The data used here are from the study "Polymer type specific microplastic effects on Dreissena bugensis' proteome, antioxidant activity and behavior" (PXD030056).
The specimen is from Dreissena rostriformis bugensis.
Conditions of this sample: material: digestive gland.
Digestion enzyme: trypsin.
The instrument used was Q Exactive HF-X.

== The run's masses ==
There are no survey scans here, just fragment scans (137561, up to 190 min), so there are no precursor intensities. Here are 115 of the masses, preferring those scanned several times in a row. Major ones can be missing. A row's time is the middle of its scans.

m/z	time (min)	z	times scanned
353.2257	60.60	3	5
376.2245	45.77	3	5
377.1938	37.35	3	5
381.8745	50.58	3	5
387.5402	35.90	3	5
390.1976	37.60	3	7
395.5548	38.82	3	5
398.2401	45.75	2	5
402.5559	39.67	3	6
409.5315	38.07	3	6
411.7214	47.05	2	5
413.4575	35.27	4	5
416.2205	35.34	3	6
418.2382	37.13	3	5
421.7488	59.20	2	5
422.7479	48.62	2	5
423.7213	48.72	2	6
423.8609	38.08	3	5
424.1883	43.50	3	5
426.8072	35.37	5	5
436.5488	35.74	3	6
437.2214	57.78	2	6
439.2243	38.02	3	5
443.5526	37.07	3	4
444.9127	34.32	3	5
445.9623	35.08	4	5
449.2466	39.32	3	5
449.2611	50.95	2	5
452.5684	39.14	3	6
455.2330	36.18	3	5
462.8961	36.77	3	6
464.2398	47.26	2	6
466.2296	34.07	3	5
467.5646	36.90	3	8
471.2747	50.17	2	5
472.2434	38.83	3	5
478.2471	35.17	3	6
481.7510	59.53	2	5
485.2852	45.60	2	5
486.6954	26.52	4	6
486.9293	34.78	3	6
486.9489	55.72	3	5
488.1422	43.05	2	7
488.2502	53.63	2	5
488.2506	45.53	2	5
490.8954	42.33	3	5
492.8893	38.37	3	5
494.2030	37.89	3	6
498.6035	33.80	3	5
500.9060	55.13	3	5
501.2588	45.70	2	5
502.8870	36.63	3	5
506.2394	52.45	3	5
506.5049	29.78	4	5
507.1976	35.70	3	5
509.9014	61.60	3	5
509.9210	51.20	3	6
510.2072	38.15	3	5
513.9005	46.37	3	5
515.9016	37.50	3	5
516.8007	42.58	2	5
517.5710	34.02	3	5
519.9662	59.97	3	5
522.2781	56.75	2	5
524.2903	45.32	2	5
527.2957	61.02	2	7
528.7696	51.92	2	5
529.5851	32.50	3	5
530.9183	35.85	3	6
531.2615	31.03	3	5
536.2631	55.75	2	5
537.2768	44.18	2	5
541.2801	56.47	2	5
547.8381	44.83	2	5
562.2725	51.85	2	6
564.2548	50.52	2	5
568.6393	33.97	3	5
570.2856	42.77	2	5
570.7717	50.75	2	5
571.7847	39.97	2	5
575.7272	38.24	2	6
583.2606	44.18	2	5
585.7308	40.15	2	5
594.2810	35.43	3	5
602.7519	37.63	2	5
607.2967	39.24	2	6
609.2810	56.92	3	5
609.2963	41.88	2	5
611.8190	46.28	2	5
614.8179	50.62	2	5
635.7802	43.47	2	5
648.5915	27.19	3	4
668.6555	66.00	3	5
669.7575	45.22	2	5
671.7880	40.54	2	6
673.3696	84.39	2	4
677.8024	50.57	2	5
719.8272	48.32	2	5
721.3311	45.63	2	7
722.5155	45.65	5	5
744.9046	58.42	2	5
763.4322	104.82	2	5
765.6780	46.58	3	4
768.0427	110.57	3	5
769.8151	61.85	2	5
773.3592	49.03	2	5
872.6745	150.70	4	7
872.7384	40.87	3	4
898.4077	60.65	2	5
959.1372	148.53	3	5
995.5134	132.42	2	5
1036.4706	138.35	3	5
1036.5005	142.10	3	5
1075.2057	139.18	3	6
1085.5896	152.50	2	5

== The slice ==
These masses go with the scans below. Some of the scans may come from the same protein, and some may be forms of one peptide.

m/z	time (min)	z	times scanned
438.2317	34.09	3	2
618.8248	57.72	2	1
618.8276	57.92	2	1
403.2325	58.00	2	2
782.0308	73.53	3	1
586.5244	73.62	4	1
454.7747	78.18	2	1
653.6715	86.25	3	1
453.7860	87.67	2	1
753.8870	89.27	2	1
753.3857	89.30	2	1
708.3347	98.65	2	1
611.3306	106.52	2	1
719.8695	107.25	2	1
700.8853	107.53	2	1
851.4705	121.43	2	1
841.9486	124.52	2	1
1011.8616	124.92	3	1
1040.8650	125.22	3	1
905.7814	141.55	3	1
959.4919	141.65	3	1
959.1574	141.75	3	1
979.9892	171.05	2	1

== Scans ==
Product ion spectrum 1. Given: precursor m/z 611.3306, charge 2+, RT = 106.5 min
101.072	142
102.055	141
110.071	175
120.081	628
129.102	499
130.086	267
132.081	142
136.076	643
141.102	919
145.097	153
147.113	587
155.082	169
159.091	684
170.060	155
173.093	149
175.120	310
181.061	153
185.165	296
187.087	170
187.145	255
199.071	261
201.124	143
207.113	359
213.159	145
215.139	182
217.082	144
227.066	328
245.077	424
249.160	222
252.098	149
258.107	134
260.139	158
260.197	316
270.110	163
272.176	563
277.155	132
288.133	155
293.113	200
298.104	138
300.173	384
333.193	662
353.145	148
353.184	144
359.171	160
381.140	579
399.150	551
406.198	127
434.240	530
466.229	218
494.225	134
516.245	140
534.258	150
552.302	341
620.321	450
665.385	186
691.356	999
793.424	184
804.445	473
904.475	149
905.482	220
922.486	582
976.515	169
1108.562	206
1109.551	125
Interpretation: IWEQIYELK
Probability correct: 0.99
Labelled peaks:
Q immonium	101.072
E immonium	102.055
y1-H2O	129.102
y1-NH3	130.086
Y immonium	136.076
y1	147.113
W immonium	159.091
y2	260.197
a2	272.176
b2	300.173
y5 2+	333.193
int. IYE	406.198
int. EQIY	534.258
y4	552.302
y5	665.385
y7-H2O	904.475
y7	922.486
y8	1108.562

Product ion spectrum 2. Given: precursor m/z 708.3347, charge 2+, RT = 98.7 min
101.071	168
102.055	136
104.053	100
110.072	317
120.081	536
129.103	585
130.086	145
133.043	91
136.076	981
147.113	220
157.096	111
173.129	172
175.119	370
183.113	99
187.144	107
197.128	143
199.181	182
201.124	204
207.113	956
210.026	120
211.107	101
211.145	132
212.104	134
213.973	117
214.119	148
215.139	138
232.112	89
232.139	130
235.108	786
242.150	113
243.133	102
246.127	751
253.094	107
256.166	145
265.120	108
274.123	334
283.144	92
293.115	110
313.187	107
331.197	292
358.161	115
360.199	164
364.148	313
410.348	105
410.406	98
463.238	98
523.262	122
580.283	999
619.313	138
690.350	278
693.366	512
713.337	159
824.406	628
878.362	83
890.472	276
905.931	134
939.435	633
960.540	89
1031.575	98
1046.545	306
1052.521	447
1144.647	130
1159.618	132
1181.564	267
Interpretation: AYELDMIGYQGR
Probability correct: 0.99
Labelled peaks:
Q immonium	101.071
E immonium	102.055
M immonium	104.053
Y immonium	136.076
y1	175.119
a2	207.113
int. EL-CO	215.139
y2	232.139
b2	235.108
int. EL	243.133
int. YE-CO	265.120
int. YE	293.115
int. ELD	358.161
y3	360.199
b3	364.148
y4	523.262
y5	580.283
y6	693.366
y7	824.406
y8	939.435
y9	1052.521
y10	1181.564

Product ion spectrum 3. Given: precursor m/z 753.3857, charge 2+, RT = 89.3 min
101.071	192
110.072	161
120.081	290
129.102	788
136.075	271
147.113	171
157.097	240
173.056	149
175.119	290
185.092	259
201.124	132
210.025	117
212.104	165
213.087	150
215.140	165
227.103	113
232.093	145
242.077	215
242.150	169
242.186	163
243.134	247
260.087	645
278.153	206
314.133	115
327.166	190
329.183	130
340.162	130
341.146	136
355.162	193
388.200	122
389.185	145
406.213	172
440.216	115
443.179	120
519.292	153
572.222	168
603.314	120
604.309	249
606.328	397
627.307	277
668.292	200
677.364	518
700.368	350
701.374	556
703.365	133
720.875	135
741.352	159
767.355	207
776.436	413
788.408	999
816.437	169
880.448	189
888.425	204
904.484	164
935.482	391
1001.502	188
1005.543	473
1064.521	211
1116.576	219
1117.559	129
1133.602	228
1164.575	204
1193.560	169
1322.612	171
Interpretation: DGSIQTQVASLQMK
Probability correct: 0.99
Labelled peaks:
Q immonium	101.071
y1-H2O	129.102
y1	147.113
b2	173.056
a3	232.093
b3-H2O	242.077
b3	260.087
y2	278.153
int. SIQ	329.183
b4-H2O	355.162
y3-H2O	388.200
y3-NH3	389.185
y3	406.213
y4	519.292
y5	606.328
y6	677.364
y7	776.436
y8	904.484
y9	1005.543
y10-NH3	1116.576
y10	1133.602
Looks chimeric with: SPEEEFPSGMLQR (2+), giving y1 175.119, b2 185.092, b3 314.133, b4 443.179, b5 572.222, y7 788.408, y8 935.482, y9 1064.521, y10 1193.560, y11 1322.612

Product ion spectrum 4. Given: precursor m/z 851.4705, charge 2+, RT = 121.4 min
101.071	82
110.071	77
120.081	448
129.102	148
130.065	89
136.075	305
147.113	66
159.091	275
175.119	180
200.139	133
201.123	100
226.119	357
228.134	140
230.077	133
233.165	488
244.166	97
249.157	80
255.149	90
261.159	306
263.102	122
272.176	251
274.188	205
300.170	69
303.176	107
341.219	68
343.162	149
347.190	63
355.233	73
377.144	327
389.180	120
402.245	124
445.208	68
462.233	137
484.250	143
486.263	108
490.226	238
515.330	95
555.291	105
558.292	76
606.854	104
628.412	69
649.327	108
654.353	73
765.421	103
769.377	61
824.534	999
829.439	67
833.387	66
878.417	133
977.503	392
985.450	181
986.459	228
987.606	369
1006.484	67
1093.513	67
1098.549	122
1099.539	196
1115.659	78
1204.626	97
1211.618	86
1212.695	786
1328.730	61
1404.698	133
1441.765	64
Interpretation: FLNDPQYPVLLVQR
Probability correct: 0.99
Labelled peaks:
Q immonium	101.071
F immonium	120.081
Y immonium	136.075
y1	175.119
int. LN-CO	200.139
int. PQ	226.119
int. LN	228.134
int. ND	230.077
a2	233.165
b2	261.159
y2	303.176
int. LVQ	341.219
int. LND	343.162
int. PQY	389.180
y3	402.245
a4	462.233
b4	490.226
y4	515.330
y10 2+	606.854
y5	628.412
y7	824.534
b7	878.417
y8	987.606
y9	1115.659
y10	1212.695
y12	1441.765

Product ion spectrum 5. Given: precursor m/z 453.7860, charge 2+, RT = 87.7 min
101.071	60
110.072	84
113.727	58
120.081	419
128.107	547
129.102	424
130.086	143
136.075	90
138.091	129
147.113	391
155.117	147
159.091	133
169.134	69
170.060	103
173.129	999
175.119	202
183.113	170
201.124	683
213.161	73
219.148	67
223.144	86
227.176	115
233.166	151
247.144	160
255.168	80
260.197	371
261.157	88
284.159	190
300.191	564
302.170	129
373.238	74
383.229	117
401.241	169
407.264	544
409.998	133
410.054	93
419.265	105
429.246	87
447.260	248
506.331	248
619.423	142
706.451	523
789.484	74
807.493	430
Interpretation: VTSLVFIK
Probability correct: 0.99
Labelled peaks:
F immonium	120.081
y1-H2O	129.102
y1-NH3	130.086
y1	147.113
a2	173.129
b2-H2O	183.113
b2	201.124
int. LV	213.161
int. VF-CO	219.148
int. FI-CO	233.166
int. VF	247.144
y2	260.197
int. FI	261.157
int. TSL-H2O	284.159
int. SLV	300.191
int. TSL	302.170
b4-H2O	383.229
b4	401.241
y3	407.264
int. SLVF	447.260
y4	506.331
y5	619.423
y6	706.451
y7-H2O	789.484
y7	807.493

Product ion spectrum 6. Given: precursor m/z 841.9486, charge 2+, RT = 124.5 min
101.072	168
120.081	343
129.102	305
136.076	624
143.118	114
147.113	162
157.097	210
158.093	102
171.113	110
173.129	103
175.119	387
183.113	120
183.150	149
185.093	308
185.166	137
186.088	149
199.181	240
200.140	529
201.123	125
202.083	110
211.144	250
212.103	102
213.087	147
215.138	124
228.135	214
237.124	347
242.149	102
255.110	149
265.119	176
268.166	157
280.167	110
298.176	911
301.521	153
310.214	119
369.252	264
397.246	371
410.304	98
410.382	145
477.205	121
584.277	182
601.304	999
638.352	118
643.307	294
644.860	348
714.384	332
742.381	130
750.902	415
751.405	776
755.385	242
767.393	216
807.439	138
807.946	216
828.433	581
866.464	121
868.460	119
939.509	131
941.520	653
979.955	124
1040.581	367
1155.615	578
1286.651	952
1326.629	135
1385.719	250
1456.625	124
Interpretation: SPLVMDVLNIPNSQR
Probability correct: 0.99
Labelled peaks:
Q immonium	101.072
a2	157.097
y1-NH3	158.093
y1	175.119
int. PL-CO	183.150
b2	185.093
int. LN-CO	200.140
int. NS	202.083
int. PL	211.144
int. PN	212.103
int. LN	228.135
b3-H2O	280.167
b3	298.176
int. PLV	310.214
a4	369.252
b4	397.246
y5-NH3	584.277
y5	601.304
b6	643.307
y6	714.384
b7	742.381
y7	828.433
y8	941.520
y9	1040.581
y10	1155.615
y11	1286.651
y12	1385.719

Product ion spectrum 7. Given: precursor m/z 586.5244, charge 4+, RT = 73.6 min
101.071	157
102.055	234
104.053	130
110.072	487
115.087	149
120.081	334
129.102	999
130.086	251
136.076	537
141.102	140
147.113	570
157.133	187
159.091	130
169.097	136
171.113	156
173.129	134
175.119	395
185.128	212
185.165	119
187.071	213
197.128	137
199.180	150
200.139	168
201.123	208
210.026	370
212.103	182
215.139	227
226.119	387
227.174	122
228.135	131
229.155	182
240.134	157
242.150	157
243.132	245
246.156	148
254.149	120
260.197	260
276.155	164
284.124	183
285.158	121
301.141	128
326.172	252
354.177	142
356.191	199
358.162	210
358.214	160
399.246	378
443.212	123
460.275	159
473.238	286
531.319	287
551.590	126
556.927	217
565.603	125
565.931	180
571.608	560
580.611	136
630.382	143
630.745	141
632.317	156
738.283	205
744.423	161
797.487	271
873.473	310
Interpretation: DKDDTVDHSMDTDAPQQLALK
Probability correct: 0.60
Labelled peaks:
Q immonium	101.071
M immonium	104.053
H immonium	110.072
y1-H2O	129.102
y1-NH3	130.086
y1	147.113
b2-H2O	226.119
y2	260.197
int. DAP	284.124
int. PQQ	354.177
y7 2+	399.246
b13 2+	738.283
y7	797.487

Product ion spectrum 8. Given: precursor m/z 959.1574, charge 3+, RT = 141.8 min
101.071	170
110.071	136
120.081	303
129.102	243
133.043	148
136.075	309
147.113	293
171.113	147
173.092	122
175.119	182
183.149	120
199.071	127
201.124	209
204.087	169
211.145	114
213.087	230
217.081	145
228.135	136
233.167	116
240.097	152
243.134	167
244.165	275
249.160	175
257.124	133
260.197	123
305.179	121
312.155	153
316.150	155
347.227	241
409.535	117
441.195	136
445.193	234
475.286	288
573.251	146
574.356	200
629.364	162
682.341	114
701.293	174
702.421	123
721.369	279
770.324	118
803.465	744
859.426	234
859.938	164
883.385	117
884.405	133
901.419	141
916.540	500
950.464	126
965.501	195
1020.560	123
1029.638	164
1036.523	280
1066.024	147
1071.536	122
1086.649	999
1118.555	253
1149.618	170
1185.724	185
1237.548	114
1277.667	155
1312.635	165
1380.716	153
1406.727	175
Interpretation: SDLEQQSIDTANTSEAVGLITQVQSLK
Probability correct: 0.99
Labelled peaks:
Q immonium	101.071
y1-H2O	129.102
y1	147.113
int. AVG	228.135
y2	260.197
b3	316.150
y3	347.227
b4	445.193
y4	475.286
b5	573.251
y5	574.356
y6	702.421
b7-H2O	770.324
y7	803.465
b8-NH3	884.405
b8	901.419
y8	916.540
y9	1029.638
y10	1086.649
y11	1185.724

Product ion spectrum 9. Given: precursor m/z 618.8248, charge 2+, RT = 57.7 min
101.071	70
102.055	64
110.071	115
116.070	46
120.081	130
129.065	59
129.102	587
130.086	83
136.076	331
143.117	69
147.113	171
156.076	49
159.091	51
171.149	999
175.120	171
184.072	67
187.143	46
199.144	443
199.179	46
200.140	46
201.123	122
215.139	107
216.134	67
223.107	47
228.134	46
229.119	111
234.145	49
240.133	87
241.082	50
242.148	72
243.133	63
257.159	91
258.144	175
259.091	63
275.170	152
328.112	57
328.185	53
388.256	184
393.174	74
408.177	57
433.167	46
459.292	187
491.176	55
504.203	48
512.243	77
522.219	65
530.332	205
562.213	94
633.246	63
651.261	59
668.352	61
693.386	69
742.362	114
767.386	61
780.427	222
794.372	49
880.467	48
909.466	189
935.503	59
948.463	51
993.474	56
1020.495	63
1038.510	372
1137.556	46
Interpretation: VVEESYAAIQK
Probability correct: 0.99
Labelled peaks:
Q immonium	101.071
E immonium	102.055
y1-H2O	129.102
y1-NH3	130.086
Y immonium	136.076
y1	147.113
a2	171.149
b2	199.144
int. VE-CO	201.123
int. VE	229.119
int. EE-H2O	241.082
int. IQ	242.148
y5-NH3 2+	257.159
y2-NH3	258.144
int. EE	259.091
y2	275.170
b3	328.185
y3	388.256
int. SYAA	393.174
y4	459.292
y5	530.332
y6	693.386
y7	780.427
y8	909.466
y9-H2O	1020.495
y9	1038.510

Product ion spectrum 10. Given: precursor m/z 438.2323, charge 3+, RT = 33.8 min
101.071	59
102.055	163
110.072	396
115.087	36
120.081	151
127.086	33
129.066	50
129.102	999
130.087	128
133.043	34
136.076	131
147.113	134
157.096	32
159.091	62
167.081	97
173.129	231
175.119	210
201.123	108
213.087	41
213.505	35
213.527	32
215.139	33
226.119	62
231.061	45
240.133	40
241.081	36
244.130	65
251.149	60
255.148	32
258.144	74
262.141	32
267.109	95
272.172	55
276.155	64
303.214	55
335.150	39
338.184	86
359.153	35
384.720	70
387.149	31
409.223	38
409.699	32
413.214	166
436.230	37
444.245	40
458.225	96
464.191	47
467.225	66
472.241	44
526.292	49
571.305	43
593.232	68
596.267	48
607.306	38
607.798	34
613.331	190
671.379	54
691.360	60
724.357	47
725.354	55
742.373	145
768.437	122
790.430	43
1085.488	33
Interpretation: VKDDIESLHEK
Probability correct: 0.90
Labelled peaks:
E immonium	102.055
H immonium	110.072
y1-H2O	129.102
y1-NH3	130.087
y1	147.113
y2-H2O	258.144
y2	276.155
int. SLH	338.184
int. KDD	359.153
y3	413.214
b4	458.225
int. ESLH	467.225
int. KDDI	472.241
b5	571.305
y10 2+	607.306
y5	613.331
y6-H2O	724.357
y6	742.373

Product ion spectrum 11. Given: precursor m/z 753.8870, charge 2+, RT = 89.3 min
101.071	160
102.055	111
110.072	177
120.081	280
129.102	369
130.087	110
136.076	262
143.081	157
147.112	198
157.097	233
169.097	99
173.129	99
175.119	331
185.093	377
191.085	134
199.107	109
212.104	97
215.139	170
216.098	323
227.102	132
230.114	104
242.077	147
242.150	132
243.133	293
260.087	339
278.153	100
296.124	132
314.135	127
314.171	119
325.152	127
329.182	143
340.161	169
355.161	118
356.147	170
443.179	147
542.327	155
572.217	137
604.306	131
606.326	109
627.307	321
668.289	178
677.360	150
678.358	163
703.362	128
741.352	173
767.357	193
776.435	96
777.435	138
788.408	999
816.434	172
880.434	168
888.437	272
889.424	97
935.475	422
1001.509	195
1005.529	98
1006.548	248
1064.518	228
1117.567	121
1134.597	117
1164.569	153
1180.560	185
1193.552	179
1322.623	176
Interpretation: DGSIQTQVASLQMK with an M+1 precursor
Probability correct: 0.90
Labelled peaks:
Q immonium	101.071
y1-H2O	129.102
y1-NH3	130.087
y1	147.112
b3-H2O	242.077
b3	260.087
y2	278.153
b4-H2O	355.161
y5	606.326
y6	677.360
y6 M+1	678.358
y7	776.435
y7 M+1	777.435
y9	1005.529

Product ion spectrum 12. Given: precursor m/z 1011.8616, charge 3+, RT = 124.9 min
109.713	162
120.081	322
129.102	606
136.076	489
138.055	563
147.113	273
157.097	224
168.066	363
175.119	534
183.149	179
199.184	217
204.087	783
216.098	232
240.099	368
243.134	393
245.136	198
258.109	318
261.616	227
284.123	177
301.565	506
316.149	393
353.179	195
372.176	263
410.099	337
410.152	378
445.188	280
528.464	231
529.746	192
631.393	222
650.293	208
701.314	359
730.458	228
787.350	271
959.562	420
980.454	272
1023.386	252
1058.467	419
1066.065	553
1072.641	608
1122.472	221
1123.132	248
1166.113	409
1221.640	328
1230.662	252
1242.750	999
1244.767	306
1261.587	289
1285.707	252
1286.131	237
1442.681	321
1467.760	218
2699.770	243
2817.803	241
Interpretation: SDLEQQSIDTANTSEAVGLITQVQSLKR with an M+2 precursor
Probability correct: 0.90
Labelled peaks:
y1	175.119
b3	316.149
b4	445.188
y5	631.393
b6	701.314
y6	730.458
y8	959.562
y20 2+	1066.065
y9	1072.641
y22 2+	1166.113
y23-NH3 2+	1221.640
y11	1242.750

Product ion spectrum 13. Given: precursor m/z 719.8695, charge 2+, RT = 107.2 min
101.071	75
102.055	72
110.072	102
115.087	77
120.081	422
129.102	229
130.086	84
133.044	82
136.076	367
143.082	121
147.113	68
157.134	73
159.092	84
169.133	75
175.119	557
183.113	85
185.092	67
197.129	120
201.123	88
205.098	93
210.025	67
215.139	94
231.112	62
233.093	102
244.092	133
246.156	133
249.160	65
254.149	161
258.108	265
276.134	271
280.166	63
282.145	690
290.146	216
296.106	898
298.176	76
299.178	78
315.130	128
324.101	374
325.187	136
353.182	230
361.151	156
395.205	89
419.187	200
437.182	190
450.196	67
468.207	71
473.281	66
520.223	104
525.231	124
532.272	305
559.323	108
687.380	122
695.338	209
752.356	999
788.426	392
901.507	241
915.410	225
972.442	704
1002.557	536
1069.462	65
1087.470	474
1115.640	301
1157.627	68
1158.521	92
Interpretation: C(+57.02)YLTLTQALEAR
Probability correct: 0.99
Labelled peaks:
Q immonium	101.071
E immonium	102.055
a1	133.044
Y immonium	136.076
y1	175.119
int. LT-H2O	197.129
int. LT	215.139
y2	246.156
a2	296.106
b2	324.101
b3	437.182
b4-H2O	520.223
y5	559.323
y6	687.380
y7	788.426
y8	901.507
y9	1002.557
y10	1115.640

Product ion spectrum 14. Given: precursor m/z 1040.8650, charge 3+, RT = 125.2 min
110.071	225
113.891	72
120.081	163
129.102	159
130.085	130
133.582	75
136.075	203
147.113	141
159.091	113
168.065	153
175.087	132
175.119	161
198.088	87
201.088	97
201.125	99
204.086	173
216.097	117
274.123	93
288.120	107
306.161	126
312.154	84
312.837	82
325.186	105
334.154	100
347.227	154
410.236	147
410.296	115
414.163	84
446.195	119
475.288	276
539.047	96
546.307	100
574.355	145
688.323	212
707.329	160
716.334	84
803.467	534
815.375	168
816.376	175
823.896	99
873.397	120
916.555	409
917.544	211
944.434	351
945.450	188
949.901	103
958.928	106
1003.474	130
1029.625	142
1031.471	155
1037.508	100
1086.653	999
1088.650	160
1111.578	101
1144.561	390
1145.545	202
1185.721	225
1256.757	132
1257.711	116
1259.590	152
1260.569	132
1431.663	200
Interpretation: SRSDLEQQSIDTANTSEAVGLITQVQSLK with an M+2 precursor
Probability correct: 0.85
Also possible: SRSDLEQQSIDTAN(+0.98)TSEAVGLITQVQSLK with an M+1 precursor (0.15)
Either deamidation, or the instrument picked a heavier isotope.
Labelled peaks, taking the likeliest candidate:
y1-H2O	129.102
y1-NH3	130.085
y1	147.113
int. QS-H2O	198.088
int. EA	201.088
int. SI	201.125
int. QS	216.097
int. DTA	288.120
y3	347.227
b4	446.195
y4	475.288
y5	574.355
b6	688.323
b13-H2O 2+	707.329
b13 2+	716.334
y7	803.467
b15-NH3 2+	815.375
b7	816.376
b15 2+	823.896
y8	916.555
b8	944.434
b18-NH3 2+	958.928
a9	1003.474
y9	1029.625
b9	1031.471
y10	1086.653
b10	1144.561
y11	1185.721
y12	1256.757
b11	1259.590
b13	1431.663

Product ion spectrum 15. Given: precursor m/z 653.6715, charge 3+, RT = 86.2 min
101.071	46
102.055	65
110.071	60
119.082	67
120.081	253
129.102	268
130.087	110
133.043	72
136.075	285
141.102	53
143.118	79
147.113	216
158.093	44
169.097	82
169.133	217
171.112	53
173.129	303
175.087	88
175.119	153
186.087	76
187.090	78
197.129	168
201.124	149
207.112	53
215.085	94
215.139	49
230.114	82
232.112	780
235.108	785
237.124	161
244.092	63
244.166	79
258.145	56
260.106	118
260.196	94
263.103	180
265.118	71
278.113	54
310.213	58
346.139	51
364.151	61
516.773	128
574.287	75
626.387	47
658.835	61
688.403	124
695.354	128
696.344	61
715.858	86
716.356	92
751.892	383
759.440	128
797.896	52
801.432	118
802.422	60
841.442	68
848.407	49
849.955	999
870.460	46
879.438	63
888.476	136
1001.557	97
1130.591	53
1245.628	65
Interpretation: C(+57.02)VPVLLEDREEASTALR with an M+1 precursor
Probability correct: 0.90
Labelled peaks:
E immonium	102.055
a1	133.043
y1-NH3	158.093
y1	175.119
a2	232.112
b2	260.106
int. PVL	310.213
y9 2+	516.773
y10 2+	574.287
y12 2+	695.354
y13 2+	751.892
y14 2+	801.432
y15-NH3 2+	841.442
y15 2+	849.955

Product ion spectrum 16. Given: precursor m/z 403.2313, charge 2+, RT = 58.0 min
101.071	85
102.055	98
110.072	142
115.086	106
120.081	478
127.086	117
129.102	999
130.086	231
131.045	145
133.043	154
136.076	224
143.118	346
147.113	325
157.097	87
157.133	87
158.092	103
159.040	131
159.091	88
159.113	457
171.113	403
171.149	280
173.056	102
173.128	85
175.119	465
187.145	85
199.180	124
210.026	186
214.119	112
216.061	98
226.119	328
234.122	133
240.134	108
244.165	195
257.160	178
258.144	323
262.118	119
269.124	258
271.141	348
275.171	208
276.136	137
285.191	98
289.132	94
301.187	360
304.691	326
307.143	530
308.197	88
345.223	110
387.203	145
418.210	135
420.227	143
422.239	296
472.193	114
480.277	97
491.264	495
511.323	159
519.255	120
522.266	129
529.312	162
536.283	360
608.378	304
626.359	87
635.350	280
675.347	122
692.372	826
Interpretation: LGVNFQK
Probability correct: 0.98
Labelled peaks:
Q immonium	101.071
F immonium	120.081
y1-H2O	129.102
y1-NH3	130.086
a2	143.118
y1	147.113
b2	171.113
y2-H2O	257.160
y2-NH3	258.144
int. GVN	271.141
y2	275.171
int. GVNF	418.210
y3	422.239
y4-NH3	519.255
y4	536.283
y5	635.350
y6-NH3	675.347
y6	692.372

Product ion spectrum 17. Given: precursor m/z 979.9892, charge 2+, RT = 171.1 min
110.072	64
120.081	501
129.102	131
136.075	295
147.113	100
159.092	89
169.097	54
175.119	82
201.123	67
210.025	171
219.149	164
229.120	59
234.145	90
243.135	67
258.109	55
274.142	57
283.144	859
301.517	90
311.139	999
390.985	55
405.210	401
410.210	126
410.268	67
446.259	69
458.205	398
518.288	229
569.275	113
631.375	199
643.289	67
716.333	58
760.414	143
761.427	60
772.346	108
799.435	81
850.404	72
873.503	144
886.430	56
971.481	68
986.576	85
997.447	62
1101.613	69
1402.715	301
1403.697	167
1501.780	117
Interpretation: FYFVGDEDLLEIIGNSK
Probability correct: 0.99
Labelled peaks:
F immonium	120.081
y1-H2O	129.102
Y immonium	136.075
y1	147.113
int. DL-CO	201.123
int. DL	229.120
y2	234.145
int. LE	243.135
a2	283.144
b2	311.139
y4	405.210
b3	458.205
y5	518.288
y6	631.375
y7	760.414
y8	873.503
precursor-NH3 2+	971.481
y9	986.576
y10	1101.613
y13	1402.715
y14	1501.780

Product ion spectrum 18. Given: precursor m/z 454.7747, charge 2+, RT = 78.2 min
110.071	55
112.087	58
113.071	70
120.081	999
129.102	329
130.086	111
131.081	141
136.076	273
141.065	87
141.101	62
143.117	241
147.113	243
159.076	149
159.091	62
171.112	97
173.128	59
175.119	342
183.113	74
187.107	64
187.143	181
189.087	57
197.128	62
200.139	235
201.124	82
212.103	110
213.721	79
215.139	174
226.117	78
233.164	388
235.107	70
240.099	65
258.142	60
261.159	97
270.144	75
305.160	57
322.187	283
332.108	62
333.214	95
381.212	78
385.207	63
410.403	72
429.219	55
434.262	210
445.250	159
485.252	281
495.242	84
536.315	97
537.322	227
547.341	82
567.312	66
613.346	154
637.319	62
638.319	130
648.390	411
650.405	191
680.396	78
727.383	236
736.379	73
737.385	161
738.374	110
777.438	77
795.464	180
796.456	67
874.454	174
Interpretation: IFTITSVK
Probability correct: 0.99
Labelled peaks:
F immonium	120.081
y1-H2O	129.102
y1-NH3	130.086
y1	147.113
a2	233.164
b2	261.159
y3	333.214
y4	434.262
y5	547.341
y6	648.390
y7-H2O	777.438
y7	795.464

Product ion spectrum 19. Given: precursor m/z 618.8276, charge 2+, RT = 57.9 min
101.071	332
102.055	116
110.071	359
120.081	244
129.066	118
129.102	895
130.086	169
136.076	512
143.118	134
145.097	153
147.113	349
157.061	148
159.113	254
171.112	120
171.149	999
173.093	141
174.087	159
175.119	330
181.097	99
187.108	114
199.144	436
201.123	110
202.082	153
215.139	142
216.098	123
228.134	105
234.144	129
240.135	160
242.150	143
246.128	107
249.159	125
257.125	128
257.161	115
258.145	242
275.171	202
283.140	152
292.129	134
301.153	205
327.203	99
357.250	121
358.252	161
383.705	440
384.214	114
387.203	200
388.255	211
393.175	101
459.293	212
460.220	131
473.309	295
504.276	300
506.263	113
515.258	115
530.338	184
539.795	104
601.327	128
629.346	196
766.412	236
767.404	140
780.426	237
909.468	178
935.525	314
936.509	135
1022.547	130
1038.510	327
The same precursor as scan 9 and at about the same time. Recurring here: scan 9's b2, y1, y2, y3, y4, y7, y8 and y9.
Interpretation: VVEESYAAIQK
Probability correct: 0.99
Labelled peaks:
Q immonium	101.071
E immonium	102.055
y1-H2O	129.102
y1-NH3	130.086
Y immonium	136.076
y1	147.113
a2	171.149
b2	199.144
y2-H2O	257.161
y2-NH3	258.145
y2	275.171
y3	388.255
int. SYAA	393.175
y4	459.293
y7	780.426
y8	909.468
y9	1038.510

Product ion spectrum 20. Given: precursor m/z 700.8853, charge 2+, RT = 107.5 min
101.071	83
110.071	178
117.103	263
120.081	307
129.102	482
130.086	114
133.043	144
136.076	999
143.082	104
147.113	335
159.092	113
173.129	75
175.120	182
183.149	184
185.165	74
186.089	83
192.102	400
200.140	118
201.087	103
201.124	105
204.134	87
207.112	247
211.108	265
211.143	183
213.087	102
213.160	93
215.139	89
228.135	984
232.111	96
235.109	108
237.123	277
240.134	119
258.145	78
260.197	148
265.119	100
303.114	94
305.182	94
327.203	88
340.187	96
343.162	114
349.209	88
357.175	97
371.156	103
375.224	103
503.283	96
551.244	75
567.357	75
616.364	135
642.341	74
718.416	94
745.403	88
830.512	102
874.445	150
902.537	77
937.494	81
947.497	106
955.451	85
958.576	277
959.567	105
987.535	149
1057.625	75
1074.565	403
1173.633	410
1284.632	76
Interpretation: VQVSLEELQDLK
Probability correct: 0.99
Labelled peaks:
Q immonium	101.071
y1-H2O	129.102
y1-NH3	130.086
y1	147.113
a2	200.140
b2-NH3	211.108
b2	228.135
y2	260.197
b3	327.203
int. LQD	357.175
y3	375.224
y4	503.283
y5	616.364
y11-H2O 2+	642.341
y6	745.403
y7	874.445
y8	987.535
y9	1074.565
y10	1173.633

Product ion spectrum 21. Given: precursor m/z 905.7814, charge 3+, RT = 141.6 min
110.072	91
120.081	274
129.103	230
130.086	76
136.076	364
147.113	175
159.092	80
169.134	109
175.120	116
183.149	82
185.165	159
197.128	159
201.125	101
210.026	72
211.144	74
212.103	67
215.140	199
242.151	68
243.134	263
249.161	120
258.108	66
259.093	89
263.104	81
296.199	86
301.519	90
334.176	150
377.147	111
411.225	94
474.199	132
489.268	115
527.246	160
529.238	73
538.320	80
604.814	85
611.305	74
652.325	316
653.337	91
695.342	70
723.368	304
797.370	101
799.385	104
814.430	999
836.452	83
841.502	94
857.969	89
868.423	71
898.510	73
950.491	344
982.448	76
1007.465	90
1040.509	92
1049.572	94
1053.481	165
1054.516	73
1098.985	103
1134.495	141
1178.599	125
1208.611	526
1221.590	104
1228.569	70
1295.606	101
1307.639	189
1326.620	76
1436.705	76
Interpretation: LEPVVDEAADANAIEEVNLAYENVK
Probability correct: 0.99
Labelled peaks:
y1-H2O	129.103
y1-NH3	130.086
Y immonium	136.076
y1	147.113
a2	215.140
b2	243.134
int. AAD	258.108
int. PVV	296.199
int. PVVD	411.225
y4	489.268
b5	538.320
int. PVVDEA	611.305
y5	652.325
y6	723.368
y7	836.452
y8	950.491
y9	1049.572
y10	1178.599
b13	1295.606
y11	1307.639

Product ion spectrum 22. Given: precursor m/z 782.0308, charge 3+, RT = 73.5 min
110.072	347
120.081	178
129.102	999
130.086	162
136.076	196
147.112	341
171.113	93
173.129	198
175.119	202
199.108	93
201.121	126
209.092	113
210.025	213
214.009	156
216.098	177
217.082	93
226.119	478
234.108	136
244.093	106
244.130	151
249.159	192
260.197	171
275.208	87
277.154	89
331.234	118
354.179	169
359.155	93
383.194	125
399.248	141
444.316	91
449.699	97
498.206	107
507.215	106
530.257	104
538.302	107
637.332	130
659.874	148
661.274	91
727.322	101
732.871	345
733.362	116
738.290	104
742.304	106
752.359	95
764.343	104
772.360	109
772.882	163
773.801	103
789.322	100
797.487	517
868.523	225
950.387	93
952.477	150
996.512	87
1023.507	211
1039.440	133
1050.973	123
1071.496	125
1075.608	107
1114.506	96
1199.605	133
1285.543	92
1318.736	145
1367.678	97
Interpretation: DKDDTVDHSMDTDAPQQLALK with an M+1 precursor
Probability correct: 0.99
Labelled peaks:
H immonium	110.072
y1-H2O	129.102
y1-NH3	130.086
y1	147.112
b2-H2O	226.119
b2	244.130
y2	260.197
y3	331.234
int. PQQ	354.179
b3	359.155
y7 2+	399.248
y4	444.316
b9-H2O 2+	498.206
b9 2+	507.215
int. PQQLA	538.302
b13 2+	738.290
b14 2+	773.801
b7	789.322
y7	797.487
y8	868.523
b17 2+	950.387

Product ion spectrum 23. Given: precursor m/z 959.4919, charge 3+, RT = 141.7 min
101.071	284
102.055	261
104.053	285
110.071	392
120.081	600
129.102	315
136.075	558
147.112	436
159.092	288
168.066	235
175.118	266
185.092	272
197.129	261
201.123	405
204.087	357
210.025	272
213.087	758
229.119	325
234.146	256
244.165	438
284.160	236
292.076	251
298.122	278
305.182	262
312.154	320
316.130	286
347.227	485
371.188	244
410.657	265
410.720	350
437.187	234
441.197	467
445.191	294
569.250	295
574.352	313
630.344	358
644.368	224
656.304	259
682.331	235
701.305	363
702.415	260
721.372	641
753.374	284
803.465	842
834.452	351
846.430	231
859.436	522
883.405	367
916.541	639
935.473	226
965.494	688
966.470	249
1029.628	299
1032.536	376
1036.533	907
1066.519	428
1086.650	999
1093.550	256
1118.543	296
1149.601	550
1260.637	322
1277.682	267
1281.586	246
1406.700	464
Interpretation: SDLEQQSIDTANTSEAVGLITQVQSLK with an M+1 precursor
Probability correct: 0.85
Labelled peaks:
Q immonium	101.071
E immonium	102.055
y1-H2O	129.102
y1	147.112
y3	347.227
int. LEQ	371.188
b4	445.191
y5	574.352
b6	701.305
y6	702.415
y7	803.465
b8-H2O	883.405
y8	916.541
y9	1029.628
y10	1086.650

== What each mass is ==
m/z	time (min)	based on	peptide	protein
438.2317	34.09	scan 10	VKDDIESLHEK	Dynein heavy chain, cytoplasmic (A0A9D4R1R3)
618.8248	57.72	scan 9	VVEESYAAIQK	Dynein heavy chain, cytoplasmic (A0A9D4R1R3)
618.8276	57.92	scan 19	VVEESYAAIQK	Dynein heavy chain, cytoplasmic (A0A9D4R1R3)
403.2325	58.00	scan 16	LGVNFQK	Dynein heavy chain, cytoplasmic (A0A9D4R1R3)
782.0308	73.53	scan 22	DKDDTVDHSMDTDAPQQLALK with an M+1 precursor	Dynein heavy chain, cytoplasmic (A0A9D4R1R3)
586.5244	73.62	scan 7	DKDDTVDHSMDTDAPQQLALK (uncertain)	Dynein heavy chain, cytoplasmic (A0A9D4R1R3), if the peptide is right
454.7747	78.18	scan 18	IFTITSVK	Dynein heavy chain, cytoplasmic (A0A9D4R1R3)
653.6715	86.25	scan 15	C(+57.02)VPVLLEDREEASTALR with an M+1 precursor	Dynein heavy chain, cytoplasmic (A0A9D4R1R3)
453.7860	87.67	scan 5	VTSLVFIK	Dynein heavy chain, cytoplasmic (A0A9D4R1R3)
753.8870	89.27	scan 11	DGSIQTQVASLQMK with an M+1 precursor	Dynein heavy chain, cytoplasmic (A0A9D4R1R3)
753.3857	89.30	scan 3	DGSIQTQVASLQMK	Dynein heavy chain, cytoplasmic (A0A9D4R1R3)
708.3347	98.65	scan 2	AYELDMIGYQGR	Dynein heavy chain, cytoplasmic (A0A9D4R1R3)
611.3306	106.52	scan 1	IWEQIYELK	Dynein heavy chain, cytoplasmic (A0A9D4R1R3)
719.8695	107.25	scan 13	C(+57.02)YLTLTQALEAR	Dynein heavy chain, cytoplasmic (A0A9D4R1R3)
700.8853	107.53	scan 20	VQVSLEELQDLK	Dynein heavy chain, cytoplasmic (A0A9D4R1R3)
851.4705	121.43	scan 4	FLNDPQYPVLLVQR	Dynein heavy chain, cytoplasmic (A0A9D4R1R3)
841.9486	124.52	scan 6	SPLVMDVLNIPNSQR	Dynein heavy chain, cytoplasmic (A0A9D4R1R3)
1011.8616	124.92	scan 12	SDLEQQSIDTANTSEAVGLITQVQSLKR with an M+2 precursor	Dynein heavy chain, cytoplasmic (A0A9D4R1R3)
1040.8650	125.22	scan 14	SRSDLEQQSIDTANTSEAVGLITQVQSLK with an M+2 precursor	Dynein heavy chain, cytoplasmic (A0A9D4R1R3)
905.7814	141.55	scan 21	LEPVVDEAADANAIEEVNLAYENVK	Dynein heavy chain, cytoplasmic (A0A9D4R1R3)
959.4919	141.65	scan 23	SDLEQQSIDTANTSEAVGLITQVQSLK with an M+1 precursor	Dynein heavy chain, cytoplasmic (A0A9D4R1R3)
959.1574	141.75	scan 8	SDLEQQSIDTANTSEAVGLITQVQSLK	Dynein heavy chain, cytoplasmic (A0A9D4R1R3)
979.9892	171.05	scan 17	FYFVGDEDLLEIIGNSK	Dynein heavy chain, cytoplasmic (A0A9D4R1R3)

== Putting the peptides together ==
- Scans 1, 2, 3, 4, 5, 6, 8, 9, 10, 11, 12, 13, 14, 15, 16, 17, 18, 19, 20, 21, 22 and 23: 19 peptides of Dynein heavy chain, cytoplasmic (DPMN_093307, A0A9D4R1R3, Dreissena polymorpha). These scans cover residues 31-47, 62-75, 112-119, 504-528, 609-619, 714-721, 733-739, 929-949, 1032-1042, 1148-1177, 1228-1241, 1318-1329, 1338-1346, 1471-1482, 1584-1598, 1628-1644 and 1888-1899 of its 4291 residues. Scan 7 may belong here too.